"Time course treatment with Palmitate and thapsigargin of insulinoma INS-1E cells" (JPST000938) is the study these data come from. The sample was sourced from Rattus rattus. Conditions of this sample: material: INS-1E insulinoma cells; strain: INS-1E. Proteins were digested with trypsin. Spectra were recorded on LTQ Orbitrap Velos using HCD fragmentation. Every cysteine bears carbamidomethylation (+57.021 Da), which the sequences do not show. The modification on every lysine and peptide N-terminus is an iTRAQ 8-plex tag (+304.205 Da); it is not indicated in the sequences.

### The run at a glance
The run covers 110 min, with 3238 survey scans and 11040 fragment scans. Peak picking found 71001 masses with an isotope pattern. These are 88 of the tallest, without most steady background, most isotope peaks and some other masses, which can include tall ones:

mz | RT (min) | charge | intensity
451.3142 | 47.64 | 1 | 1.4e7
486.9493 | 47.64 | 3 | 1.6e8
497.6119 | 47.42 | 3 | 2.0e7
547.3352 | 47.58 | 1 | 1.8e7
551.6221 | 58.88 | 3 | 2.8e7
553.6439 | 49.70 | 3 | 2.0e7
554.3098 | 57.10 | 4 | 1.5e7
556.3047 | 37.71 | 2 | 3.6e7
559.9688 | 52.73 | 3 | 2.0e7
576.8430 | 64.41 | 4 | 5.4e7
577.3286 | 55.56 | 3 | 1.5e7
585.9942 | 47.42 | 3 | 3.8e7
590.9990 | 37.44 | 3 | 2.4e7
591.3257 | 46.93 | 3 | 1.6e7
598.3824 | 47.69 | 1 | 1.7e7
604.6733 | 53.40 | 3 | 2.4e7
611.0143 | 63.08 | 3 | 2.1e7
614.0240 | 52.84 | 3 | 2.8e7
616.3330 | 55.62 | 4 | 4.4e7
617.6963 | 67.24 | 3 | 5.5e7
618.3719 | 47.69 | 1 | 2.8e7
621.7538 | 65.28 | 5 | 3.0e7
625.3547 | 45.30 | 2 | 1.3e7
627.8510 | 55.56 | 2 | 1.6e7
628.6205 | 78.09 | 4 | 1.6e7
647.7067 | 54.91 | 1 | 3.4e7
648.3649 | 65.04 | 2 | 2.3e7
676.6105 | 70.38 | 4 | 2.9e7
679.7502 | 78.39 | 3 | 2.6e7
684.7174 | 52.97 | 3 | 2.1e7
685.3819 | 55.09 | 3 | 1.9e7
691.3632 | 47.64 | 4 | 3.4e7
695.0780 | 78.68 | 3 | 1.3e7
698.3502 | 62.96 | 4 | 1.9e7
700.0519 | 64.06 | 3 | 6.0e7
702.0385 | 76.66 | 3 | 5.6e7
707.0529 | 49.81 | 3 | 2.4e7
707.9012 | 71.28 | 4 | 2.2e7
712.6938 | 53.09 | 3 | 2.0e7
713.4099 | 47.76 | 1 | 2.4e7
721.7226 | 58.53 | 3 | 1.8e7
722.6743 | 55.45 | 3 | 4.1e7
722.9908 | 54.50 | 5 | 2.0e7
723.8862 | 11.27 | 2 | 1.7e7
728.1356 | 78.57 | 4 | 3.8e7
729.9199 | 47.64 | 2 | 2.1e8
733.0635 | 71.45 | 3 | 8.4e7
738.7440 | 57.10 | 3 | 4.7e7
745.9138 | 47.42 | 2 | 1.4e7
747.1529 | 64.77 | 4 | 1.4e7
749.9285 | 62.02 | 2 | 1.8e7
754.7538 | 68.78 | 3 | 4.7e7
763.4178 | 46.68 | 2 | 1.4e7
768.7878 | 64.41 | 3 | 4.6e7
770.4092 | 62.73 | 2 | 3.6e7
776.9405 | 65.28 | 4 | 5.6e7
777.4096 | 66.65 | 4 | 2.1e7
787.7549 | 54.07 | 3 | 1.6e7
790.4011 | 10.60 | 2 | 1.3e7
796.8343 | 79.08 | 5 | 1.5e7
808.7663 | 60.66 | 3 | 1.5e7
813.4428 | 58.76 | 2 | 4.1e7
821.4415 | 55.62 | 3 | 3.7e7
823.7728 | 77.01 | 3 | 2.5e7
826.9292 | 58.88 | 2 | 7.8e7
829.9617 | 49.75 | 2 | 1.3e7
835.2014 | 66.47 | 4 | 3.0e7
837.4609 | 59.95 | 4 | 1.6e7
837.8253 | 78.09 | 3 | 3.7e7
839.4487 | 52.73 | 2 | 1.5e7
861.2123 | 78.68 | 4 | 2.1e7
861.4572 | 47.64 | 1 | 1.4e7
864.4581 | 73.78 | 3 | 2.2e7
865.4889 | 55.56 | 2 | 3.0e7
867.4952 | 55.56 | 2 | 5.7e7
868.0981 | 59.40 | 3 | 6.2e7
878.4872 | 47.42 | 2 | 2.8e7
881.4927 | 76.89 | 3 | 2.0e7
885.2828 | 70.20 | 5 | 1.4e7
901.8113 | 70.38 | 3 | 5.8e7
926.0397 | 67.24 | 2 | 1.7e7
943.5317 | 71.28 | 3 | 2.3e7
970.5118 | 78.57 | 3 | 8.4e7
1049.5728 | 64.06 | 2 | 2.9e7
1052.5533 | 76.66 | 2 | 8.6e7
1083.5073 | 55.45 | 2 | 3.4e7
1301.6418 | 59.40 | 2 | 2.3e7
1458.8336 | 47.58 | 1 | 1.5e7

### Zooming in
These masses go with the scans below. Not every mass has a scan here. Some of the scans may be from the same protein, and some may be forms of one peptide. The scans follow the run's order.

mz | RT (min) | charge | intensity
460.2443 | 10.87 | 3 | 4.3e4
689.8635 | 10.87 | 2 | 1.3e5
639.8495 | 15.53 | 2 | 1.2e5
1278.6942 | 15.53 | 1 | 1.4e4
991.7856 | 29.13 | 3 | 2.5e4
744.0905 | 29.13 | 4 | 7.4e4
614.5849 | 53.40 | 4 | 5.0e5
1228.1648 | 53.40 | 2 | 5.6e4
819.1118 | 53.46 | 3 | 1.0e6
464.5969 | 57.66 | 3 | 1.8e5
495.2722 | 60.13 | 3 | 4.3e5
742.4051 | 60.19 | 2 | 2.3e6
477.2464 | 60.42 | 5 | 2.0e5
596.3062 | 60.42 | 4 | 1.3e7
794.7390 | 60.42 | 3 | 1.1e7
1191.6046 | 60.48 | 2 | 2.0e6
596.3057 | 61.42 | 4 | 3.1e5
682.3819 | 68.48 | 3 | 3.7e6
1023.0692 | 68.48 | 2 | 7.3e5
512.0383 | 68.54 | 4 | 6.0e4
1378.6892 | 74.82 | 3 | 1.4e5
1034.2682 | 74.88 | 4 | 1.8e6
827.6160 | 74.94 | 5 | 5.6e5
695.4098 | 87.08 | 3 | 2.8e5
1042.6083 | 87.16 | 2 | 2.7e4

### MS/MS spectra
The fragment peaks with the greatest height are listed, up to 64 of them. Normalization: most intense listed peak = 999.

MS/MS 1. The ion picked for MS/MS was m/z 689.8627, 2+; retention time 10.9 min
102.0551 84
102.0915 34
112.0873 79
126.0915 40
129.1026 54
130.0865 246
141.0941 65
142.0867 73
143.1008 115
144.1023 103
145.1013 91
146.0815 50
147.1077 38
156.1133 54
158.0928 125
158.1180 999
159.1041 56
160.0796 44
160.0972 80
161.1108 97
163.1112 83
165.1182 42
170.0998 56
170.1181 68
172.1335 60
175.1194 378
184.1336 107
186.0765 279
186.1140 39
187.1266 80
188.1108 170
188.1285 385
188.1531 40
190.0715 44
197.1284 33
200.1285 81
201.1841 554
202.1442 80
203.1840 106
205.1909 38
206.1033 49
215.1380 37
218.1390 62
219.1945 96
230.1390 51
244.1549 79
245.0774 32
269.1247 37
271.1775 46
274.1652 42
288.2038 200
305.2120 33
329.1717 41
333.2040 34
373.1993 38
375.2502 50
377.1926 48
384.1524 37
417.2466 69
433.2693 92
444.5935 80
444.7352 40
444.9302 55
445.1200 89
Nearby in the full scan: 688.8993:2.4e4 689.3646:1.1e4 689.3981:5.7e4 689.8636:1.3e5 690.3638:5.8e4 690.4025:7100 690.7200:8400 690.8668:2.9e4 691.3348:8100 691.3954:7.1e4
Ions assigned: y1 +R 175.12, y2 +L 288.20, y3 +E 417.25, b1 +Q 433.27, y1-NH3 158.09, y2-NH3 271.18, imm E 102.06, imm R-NH3 112.09, tag ion 305.21
Top hit: QEREDELR
Assignment confidence: 0.90
Protein: CLK4-associating serine/arginine rich protein (Clasrp, Q5HZB6, Rattus norvegicus)

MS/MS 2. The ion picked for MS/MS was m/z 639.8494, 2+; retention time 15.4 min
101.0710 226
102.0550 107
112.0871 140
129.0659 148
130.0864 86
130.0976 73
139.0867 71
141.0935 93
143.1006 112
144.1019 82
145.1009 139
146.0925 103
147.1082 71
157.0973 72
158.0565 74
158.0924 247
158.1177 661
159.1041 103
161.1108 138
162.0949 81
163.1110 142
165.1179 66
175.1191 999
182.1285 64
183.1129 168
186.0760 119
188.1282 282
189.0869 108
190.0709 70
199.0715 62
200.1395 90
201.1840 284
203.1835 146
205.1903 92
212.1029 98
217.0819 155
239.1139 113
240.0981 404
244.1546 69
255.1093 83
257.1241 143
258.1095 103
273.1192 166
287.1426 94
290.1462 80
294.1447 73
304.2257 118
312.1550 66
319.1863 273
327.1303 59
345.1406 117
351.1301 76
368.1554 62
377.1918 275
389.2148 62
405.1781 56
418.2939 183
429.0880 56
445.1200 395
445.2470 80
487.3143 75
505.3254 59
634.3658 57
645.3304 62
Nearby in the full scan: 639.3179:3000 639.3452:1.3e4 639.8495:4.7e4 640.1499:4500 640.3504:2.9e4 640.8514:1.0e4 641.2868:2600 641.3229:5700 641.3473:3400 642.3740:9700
Ions assigned: y1 +R 175.12, y2 +D 290.15, y3 +V 389.21, y5 +QQ 645.33, b1 +L 418.29, b2 +S 505.33, b3 +E 634.37, y1-NH3 158.09, y2-NH3 273.12, b2-H2O 487.31, SEQ-H2O internal 327.13, SEQ internal 345.14, imm Q 101.07, imm E 102.06, imm R-NH3 112.09
Top hit: LSEQQVDR
Assignment confidence: 0.99
Protein: Caspase recruitment domain-containing protein 19 (Card19, A0A0G2K7J6, Rattus norvegicus)

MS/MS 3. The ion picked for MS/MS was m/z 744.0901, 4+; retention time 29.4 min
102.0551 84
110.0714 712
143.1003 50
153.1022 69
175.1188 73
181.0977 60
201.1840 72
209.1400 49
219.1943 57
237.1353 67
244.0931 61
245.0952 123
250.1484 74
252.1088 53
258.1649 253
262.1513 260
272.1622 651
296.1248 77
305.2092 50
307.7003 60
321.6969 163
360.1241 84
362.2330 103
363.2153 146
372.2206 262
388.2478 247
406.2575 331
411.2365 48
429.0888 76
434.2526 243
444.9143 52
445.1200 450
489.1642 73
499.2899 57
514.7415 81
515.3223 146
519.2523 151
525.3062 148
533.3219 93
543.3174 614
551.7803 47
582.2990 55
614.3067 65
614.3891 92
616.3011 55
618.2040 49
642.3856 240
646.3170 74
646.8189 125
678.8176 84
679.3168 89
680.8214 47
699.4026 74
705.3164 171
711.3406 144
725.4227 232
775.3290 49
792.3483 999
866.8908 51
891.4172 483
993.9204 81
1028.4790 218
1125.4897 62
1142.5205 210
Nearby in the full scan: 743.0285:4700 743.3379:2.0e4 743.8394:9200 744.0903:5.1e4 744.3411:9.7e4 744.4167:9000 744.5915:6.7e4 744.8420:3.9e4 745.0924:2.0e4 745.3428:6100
Ions assigned: y1 +R 175.12, y2 +S 262.15, y4 +QE 519.25, y6 +GE 705.32, y7 +S 792.35, y8 +V 891.42, y9 +H 1028.48, y9²⁺ 514.74, y10 +N 1142.52, y17²⁺ 993.92, b1 +T 406.26, b2 +H 543.32, b2²⁺ 272.16, b3 +V 642.39, b3²⁺ 321.70, b4²⁺ +T 372.22, b7²⁺ +PM[+15.9949]D 551.78, b8²⁺ +E 616.30, b9²⁺ +E 680.82, b12²⁺ +ENE 866.89, y7-NH3 775.33, y10-NH3 1125.49, b2-H2O 525.31, b4-H2O 725.42, b4-H2O²⁺ 363.22, a2 515.32, a3 614.39, HV-CO internal 209.14, HV internal 237.14, EN internal 244.09, PM[+15.9949] internal 245.10, NH internal 252.11, PM[+15.9949]D internal 360.12, PM[+15.9949]DE internal 489.16, PM[+15.9949]DEE internal 618.20, imm E 102.06, imm H 110.07, tag ion 305.21
Top hit: THVTPM[+15.9949]DEEENEVNHVSGEQESR
Assignment confidence: 0.99
Protein: WD repeat-containing protein 48 (Wdr48, A6I3Y0, Rattus norvegicus)

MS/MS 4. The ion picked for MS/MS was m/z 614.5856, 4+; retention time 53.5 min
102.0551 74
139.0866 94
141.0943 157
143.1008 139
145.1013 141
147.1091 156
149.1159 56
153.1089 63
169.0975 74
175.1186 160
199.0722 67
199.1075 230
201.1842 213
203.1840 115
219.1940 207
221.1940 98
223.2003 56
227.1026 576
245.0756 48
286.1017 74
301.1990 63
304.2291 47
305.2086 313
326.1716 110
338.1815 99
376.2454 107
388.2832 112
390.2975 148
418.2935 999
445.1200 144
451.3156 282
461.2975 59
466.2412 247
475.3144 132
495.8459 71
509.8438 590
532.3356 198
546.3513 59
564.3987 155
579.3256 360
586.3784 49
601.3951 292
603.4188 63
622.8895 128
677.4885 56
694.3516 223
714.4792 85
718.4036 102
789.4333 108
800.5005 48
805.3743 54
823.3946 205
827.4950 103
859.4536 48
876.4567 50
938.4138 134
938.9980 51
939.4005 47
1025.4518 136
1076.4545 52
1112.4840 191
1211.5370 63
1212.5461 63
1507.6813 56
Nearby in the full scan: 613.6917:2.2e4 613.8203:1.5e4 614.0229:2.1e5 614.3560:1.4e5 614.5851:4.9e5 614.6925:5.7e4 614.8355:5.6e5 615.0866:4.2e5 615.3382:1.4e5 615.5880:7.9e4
Ions assigned: y1 +R 175.12, y2 +Y 338.18, y3 +Q 466.24, y4 +I 579.33, y5 +D 694.35, y6 +E 823.39, y7 +D 938.41, y8 +S 1025.45, y9 +S 1112.48, y10 +V 1211.54, b1 +L 418.29, b3 +PA 586.38, b4²⁺ +K 509.84, b6²⁺ +PE 622.89, b12²⁺ 939.00, y6-H2O 805.37, a1 390.30, PA internal 169.10, PE-CO internal 199.11, PE internal 227.10, DE internal 245.08, PEV internal 326.17, PAK internal 601.40, PAKPE internal 827.50, imm E 102.06, tag ion 305.21, y10 13C 1212.55
Top hit: LPAKPEVSSDEDIQYR
Assignment confidence: 0.99
Protein: Trifunctional enzyme subunit alpha, mitochondrial (Hadha, Q64428, Rattus norvegicus)

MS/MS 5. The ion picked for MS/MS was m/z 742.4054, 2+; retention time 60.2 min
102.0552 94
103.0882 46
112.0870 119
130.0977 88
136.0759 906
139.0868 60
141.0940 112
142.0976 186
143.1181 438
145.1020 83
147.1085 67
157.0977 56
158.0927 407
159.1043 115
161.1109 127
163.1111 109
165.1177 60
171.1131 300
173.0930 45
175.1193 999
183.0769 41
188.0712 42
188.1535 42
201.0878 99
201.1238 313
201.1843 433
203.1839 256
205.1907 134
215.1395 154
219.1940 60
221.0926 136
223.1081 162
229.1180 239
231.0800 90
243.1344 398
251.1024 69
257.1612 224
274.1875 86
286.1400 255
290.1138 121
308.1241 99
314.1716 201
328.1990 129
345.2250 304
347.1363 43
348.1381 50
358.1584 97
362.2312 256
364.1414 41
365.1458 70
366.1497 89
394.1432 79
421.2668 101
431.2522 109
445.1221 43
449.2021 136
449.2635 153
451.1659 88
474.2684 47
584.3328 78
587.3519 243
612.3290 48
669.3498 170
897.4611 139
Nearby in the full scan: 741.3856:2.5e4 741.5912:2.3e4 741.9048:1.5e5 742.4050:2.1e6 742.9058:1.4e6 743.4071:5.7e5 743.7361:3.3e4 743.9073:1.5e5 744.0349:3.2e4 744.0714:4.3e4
Ions assigned: y1 +R 175.12, y2 +V 274.19, y3 +A 345.23, y4 +E 474.27, y5 +L 587.35, b1 +G 362.23, b2 +S 449.26, b3 +Y 612.33, b4 +G 669.35, b6 +LD 897.46, y1-NH3 158.09, y2-NH3 257.16, y3-NH3 328.20, b2-H2O 431.25, a2 421.27, a3 584.33, GL-CO internal 143.12, GL internal 171.11, EA-CO internal 173.09, EA-H2O internal 183.08, EA internal 201.09, LD-CO internal 201.12, LE-CO internal 215.14, YG internal 221.09, SY-CO internal 223.11, LD internal 229.12, LE internal 243.13, SY internal 251.10, GLD internal 286.14, SYG-H2O internal 290.11, SYG internal 308.12, LEA internal 314.17, DLE internal 358.16, YGLD internal 449.20, imm E 102.06, imm R-NH3 112.09, imm Y 136.08
Top hit: GSYGLDLEAVR
Assignment confidence: 0.99
Protein: Phosphatidylinositol 3,4,5-trisphosphate 5-phosphatase 2 (Inppl1, Q9WVR3, Rattus norvegicus)

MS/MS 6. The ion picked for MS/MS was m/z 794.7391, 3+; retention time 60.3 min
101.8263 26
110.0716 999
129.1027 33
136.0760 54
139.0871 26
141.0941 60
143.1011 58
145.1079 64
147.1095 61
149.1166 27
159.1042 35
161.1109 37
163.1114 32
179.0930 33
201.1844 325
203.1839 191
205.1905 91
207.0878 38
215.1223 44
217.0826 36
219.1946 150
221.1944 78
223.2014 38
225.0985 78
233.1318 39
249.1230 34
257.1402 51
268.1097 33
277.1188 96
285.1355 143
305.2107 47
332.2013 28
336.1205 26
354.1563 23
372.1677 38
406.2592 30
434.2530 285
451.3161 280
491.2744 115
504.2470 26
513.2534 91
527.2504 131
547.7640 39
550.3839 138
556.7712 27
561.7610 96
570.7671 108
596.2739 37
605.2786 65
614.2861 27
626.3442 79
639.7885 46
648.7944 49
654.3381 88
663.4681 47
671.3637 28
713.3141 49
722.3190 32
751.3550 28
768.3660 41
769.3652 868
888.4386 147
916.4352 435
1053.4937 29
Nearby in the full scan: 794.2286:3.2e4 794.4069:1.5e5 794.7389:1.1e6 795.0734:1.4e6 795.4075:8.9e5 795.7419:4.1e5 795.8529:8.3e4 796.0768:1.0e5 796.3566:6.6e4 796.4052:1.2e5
Ions assigned: y1 +K 451.32, y2 +V 550.38, y3 +I 663.47, b1 +E 434.25, b2 +G 491.27, b3 +Y 654.34, b4 +D 769.37, b5 +F 916.44, b6 +H 1053.49, b6²⁺ 527.25, b7²⁺ +S 570.77, b8²⁺ +S 614.29, b10²⁺ +SE 722.32, b4-H2O 751.36, b7-H2O²⁺ 561.76, b8-H2O²⁺ 605.28, b9-H2O²⁺ 648.79, b10-H2O²⁺ 713.31, a1 406.26, a3 626.34, a5 888.44, HS-H2O internal 207.09, SE internal 217.08, HS internal 225.10, EF-CO internal 249.12, FH-CO internal 257.14, EF internal 277.12, FH internal 285.14, GYD internal 336.12, FHS-H2O internal 354.16, FHS internal 372.17, imm H 110.07, imm Y 136.08, tag ion 305.21
Top hit: EGYDFHSSSEFEIVK
Assignment confidence: 0.99
Protein: Alpha-centractin (Actr1a, P85515, Rattus norvegicus)

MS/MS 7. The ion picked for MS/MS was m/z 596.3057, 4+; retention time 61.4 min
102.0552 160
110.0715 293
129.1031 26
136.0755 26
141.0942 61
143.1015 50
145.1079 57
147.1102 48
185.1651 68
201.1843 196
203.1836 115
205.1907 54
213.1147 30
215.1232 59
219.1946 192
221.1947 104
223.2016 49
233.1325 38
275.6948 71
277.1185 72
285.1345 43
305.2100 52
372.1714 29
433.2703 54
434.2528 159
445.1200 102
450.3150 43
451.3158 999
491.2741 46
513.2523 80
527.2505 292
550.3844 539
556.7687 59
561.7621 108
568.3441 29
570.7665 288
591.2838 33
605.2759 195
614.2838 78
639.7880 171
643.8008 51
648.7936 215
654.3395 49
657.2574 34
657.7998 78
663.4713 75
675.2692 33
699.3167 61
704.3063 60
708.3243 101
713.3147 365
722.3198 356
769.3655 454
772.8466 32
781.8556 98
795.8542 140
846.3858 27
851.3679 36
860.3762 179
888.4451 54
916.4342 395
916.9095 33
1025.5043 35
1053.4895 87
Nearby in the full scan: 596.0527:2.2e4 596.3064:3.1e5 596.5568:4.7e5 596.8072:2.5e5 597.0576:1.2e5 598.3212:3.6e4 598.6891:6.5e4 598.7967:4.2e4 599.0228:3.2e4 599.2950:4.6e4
The same neutral mass as scan 6, in a different charge state. Recurring here: that scan's b6, b6²⁺, b7²⁺, b8²⁺, b10²⁺, y1, y2 and y3.
Ions assigned: y1 +K 451.32, y2 +V 550.38, y2²⁺ 275.69, y3 +I 663.47, b1 +E 434.25, b2 +G 491.27, b3 +Y 654.34, b4 +D 769.37, b5 +F 916.43, b6 +H 1053.49, b6²⁺ 527.25, b7²⁺ +S 570.77, b8²⁺ +S 614.28, b9²⁺ +S 657.80, b10²⁺ +E 722.32, b11²⁺ +F 795.85, b12²⁺ +E 860.38, b13²⁺ +I 916.91, b7-H2O²⁺ 561.76, b8-H2O²⁺ 605.28, b9-H2O²⁺ 648.79, b10-H2O²⁺ 713.31, b12-H2O²⁺ 851.37, a5 888.45, a6 1025.50, EF internal 277.12, FH internal 285.13, FHS internal 372.17, imm E 102.06, imm H 110.07, imm Y 136.08, tag ion 305.21
Top hit: EGYDFHSSSEFEIVK
Assignment confidence: 0.99
Protein: Alpha-centractin (Actr1a, P85515, Rattus norvegicus)

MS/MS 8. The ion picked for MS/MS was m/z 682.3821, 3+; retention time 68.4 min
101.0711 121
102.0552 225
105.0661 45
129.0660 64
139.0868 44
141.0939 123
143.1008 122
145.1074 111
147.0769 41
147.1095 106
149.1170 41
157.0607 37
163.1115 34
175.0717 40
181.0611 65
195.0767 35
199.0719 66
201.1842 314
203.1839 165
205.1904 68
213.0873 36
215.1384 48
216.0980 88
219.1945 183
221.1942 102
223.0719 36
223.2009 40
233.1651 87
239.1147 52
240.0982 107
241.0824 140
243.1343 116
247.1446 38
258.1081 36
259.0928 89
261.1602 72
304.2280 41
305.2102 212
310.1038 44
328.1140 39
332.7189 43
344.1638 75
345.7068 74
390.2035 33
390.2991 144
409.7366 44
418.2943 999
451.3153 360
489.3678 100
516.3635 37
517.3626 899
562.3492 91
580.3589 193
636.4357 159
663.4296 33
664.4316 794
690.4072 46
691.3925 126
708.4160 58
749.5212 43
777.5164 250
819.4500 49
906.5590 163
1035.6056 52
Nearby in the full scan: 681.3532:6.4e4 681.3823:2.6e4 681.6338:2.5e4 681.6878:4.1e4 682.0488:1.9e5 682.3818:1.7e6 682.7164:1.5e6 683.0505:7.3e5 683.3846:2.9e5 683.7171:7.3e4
Ions assigned: y1 +K 451.32, y2 +E 580.36, y3 +Q 708.42, b1 +I 418.29, b2 +V 517.36, b3 +F 664.43, b4 +L 777.52, b5 +E 906.56, b6 +E 1035.61, y2-H2O 562.35, y3-H2O 690.41, y3-NH3 691.39, y3-H2O²⁺ 345.71, y4-NH3 819.45, y4-H2O²⁺ 409.74, a1 390.30, a2 489.37, a3 636.44, a4 749.52, SS-CO internal 147.08, SS-H2O internal 157.06, SS internal 175.07, LE-CO internal 215.14, SQ internal 216.10, FL-CO internal 233.17, QE-H2O internal 240.10, EE-H2O internal 241.08, LE internal 243.13, VF internal 247.14, QE internal 258.11, EE internal 259.09, FL internal 261.16, FLE internal 390.20, imm Q 101.07, imm E 102.06, tag ion 305.21
Top hit: IVFLEESSQQEK
Assignment confidence: 0.99
Protein: Guanine deaminase (Gda, Q9WTT6, Rattus norvegicus)

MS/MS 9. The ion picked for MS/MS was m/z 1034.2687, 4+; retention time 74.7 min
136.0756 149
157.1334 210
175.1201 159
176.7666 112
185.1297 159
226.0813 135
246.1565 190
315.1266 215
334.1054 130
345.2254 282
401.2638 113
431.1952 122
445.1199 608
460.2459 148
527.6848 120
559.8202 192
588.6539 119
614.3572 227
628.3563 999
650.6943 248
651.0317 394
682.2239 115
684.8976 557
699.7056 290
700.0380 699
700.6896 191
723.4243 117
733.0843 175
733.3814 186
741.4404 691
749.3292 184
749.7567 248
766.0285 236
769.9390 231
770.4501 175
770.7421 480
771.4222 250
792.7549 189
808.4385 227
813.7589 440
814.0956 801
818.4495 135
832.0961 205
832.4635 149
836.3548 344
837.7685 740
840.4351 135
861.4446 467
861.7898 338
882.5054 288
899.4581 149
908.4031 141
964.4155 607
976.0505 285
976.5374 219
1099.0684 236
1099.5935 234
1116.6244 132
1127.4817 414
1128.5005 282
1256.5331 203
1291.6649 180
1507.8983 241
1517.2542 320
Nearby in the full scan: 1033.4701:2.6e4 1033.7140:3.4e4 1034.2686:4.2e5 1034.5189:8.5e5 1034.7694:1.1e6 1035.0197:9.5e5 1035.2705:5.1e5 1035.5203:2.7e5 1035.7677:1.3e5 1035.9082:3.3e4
Ions assigned: y1 +R 175.12, y2 +A 246.16, y3 +V 345.23, y4 +D 460.25, y6 +CE 749.33, y7 +S 836.35, y9 +GA 964.42, y10 +Y 1127.48, y11 +E 1256.53, b8²⁺ 559.82, b9²⁺ +H 628.36, b10²⁺ +I 684.90, b11²⁺ +L 741.44, b12²⁺ +G 769.94, b15²⁺ +PGA 882.51, b17³⁺ +GE 650.69, b18³⁺ +M[+15.9949] 699.71, b20³⁺ +VN 770.74, b21³⁺ +E 813.76, AL-CO internal 157.13, AL internal 185.13, NEA internal 315.13, GEM[+15.9949] internal 334.11, imm Y 136.08, b17³⁺ 13C 651.03, b18³⁺ 13C 700.04, b12²⁺ 13C 770.45, b21³⁺ 13C 814.10, y10 13C 1128.50
Top hit: STDRILGAHILGPGAGEM[+15.9949]VNEAALALEYGASCEDVAR
Assignment confidence: 0.99
Protein: Dihydrolipoyl dehydrogenase, mitochondrial (Dld, Q6P6R2, Rattus norvegicus)

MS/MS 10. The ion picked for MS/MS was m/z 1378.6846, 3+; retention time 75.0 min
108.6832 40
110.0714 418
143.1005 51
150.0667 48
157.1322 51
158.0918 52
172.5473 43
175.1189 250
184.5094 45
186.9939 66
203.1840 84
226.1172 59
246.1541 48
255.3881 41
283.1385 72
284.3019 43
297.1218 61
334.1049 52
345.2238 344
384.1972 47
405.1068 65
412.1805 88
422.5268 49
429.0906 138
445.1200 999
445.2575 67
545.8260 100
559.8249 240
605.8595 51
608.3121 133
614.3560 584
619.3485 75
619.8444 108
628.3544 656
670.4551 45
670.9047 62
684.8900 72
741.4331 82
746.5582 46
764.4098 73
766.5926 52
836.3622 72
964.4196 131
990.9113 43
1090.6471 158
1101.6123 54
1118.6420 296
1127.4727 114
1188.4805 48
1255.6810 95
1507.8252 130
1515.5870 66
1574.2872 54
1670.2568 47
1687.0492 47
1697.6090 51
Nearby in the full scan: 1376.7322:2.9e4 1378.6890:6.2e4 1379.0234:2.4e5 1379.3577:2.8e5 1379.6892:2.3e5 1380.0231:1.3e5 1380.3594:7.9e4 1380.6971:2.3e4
The same neutral mass as scan 9, at another charge and at about the same time. Shared peaks include that scan's b10²⁺, b11²⁺, y1, y2, y3, y7, y9 and y10.
Ions assigned: y1 +R 175.12, y2 +A 246.15, y3 +V 345.22, y7 836.36, y9 +GA 964.42, y10 +Y 1127.47, b3 +STD 608.31, b4 +R 764.41, b8 1118.64, b8²⁺ 559.82, b9 +H 1255.68, b9²⁺ 628.35, b10²⁺ +I 684.89, b11²⁺ +L 741.43, y1-NH3 158.09, b8-NH3 1101.61, b9-H2O²⁺ 619.35, b9-NH3²⁺ 619.84, a8 1090.65, PGA internal 226.12, GPGA internal 283.14, GEM[+15.9949] internal 334.10, CED internal 405.11, PGAGE internal 412.18, imm H 110.07
Top hit: STDRILGAHILGPGAGEM[+15.9949]VNEAALALEYGASCEDVAR
Assignment confidence: 0.90
Protein: Dihydrolipoyl dehydrogenase, mitochondrial (Dld, Q6P6R2, Rattus norvegicus)

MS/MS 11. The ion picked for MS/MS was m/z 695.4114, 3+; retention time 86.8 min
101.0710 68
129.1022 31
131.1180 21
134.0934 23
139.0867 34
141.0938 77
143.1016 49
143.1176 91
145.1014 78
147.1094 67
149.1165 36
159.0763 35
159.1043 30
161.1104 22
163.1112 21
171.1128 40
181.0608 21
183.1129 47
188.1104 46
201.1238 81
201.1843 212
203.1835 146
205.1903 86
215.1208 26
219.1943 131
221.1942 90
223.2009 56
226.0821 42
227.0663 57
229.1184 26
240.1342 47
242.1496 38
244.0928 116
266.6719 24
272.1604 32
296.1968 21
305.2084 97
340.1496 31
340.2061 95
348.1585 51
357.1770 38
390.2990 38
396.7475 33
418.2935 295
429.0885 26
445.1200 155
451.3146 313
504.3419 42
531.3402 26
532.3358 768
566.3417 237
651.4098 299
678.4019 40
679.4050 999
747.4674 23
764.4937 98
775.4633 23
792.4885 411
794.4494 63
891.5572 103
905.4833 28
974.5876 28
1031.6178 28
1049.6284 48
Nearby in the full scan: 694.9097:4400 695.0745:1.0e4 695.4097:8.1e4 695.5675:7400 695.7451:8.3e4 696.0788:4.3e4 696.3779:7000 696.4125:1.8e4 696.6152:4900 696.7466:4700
Ions assigned: y1 +K 451.31, y2 +D 566.34, y4 +DI 794.45, b1 +L 418.29, b2 +N 532.34, b3 +F 679.41, b4 +I 792.49, b5 +V 891.56, b7 +TG 1049.63, y5-NH3 905.48, b4-NH3 775.46, b6-H2O 974.59, b7-H2O 1031.62, a1 390.30, a2 504.34, a3 651.41, a4 764.49, GL-CO internal 143.12, TG internal 159.08, GL internal 171.11, VT-H2O internal 183.11, VT internal 201.12, DI internal 229.12, LQ internal 242.15, QD internal 244.09, TGL internal 272.16, LQD internal 357.18, imm Q 101.07, tag ion 305.21
Top hit: LNFIVTGLQDIDK
Assignment confidence: 0.98
Protein: Mediator of RNA polymerase II transcription subunit 10 (Med10, D4A7K6, Rattus norvegicus)

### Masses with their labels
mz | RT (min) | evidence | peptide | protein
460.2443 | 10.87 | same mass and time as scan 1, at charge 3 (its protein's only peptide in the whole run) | QEREDELR | Clasrp (rests on one peptide)
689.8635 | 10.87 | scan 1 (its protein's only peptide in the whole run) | QEREDELR | Clasrp (rests on one peptide)
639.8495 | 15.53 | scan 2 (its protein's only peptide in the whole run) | LSEQQVDR | Card19 (rests on one peptide)
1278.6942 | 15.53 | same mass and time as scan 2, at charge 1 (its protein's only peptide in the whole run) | LSEQQVDR | Card19 (rests on one peptide)
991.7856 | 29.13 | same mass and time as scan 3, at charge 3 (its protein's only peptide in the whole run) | THVTPM[+15.9949]DEEENEVNHVSGEQESR | Wdr48 (rests on one peptide)
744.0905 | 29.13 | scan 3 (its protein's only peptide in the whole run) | THVTPM[+15.9949]DEEENEVNHVSGEQESR | Wdr48 (rests on one peptide)
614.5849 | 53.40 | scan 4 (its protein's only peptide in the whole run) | LPAKPEVSSDEDIQYR | Hadha (rests on one peptide)
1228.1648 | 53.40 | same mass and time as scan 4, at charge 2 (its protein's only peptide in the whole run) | LPAKPEVSSDEDIQYR | Hadha (rests on one peptide)
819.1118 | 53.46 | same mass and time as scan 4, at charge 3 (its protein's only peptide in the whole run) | LPAKPEVSSDEDIQYR | Hadha (rests on one peptide)
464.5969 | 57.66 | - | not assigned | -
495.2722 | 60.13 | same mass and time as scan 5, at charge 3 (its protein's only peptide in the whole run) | GSYGLDLEAVR | Inppl1 (rests on one peptide)
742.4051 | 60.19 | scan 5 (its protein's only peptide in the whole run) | GSYGLDLEAVR | Inppl1 (rests on one peptide)
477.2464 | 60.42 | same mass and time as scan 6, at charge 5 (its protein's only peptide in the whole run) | EGYDFHSSSEFEIVK | Actr1a (rests on one peptide)
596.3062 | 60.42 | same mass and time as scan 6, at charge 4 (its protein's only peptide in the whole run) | EGYDFHSSSEFEIVK | Actr1a (rests on one peptide)
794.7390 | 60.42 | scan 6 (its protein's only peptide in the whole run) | EGYDFHSSSEFEIVK | Actr1a (rests on one peptide)
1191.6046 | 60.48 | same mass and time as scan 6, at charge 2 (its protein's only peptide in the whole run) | EGYDFHSSSEFEIVK | Actr1a (rests on one peptide)
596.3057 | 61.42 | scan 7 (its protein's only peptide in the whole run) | EGYDFHSSSEFEIVK | Actr1a (rests on one peptide)
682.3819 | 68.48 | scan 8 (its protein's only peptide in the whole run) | IVFLEESSQQEK | Gda (rests on one peptide)
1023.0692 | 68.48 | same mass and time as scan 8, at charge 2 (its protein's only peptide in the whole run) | IVFLEESSQQEK | Gda (rests on one peptide)
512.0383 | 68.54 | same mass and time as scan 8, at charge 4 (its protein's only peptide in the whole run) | IVFLEESSQQEK | Gda (rests on one peptide)
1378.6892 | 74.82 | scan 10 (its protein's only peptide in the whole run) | STDRILGAHILGPGAGEM[+15.9949]VNEAALALEYGASCEDVAR | Dld (rests on one peptide)
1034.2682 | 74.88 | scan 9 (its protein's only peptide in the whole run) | STDRILGAHILGPGAGEM[+15.9949]VNEAALALEYGASCEDVAR | Dld (rests on one peptide)
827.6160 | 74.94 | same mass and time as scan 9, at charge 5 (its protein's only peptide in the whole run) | STDRILGAHILGPGAGEM[+15.9949]VNEAALALEYGASCEDVAR | Dld (rests on one peptide)
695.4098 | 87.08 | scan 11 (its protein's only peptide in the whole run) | LNFIVTGLQDIDK | Med10 (rests on one peptide)
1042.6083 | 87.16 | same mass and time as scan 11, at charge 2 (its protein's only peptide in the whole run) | LNFIVTGLQDIDK | Med10 (rests on one peptide)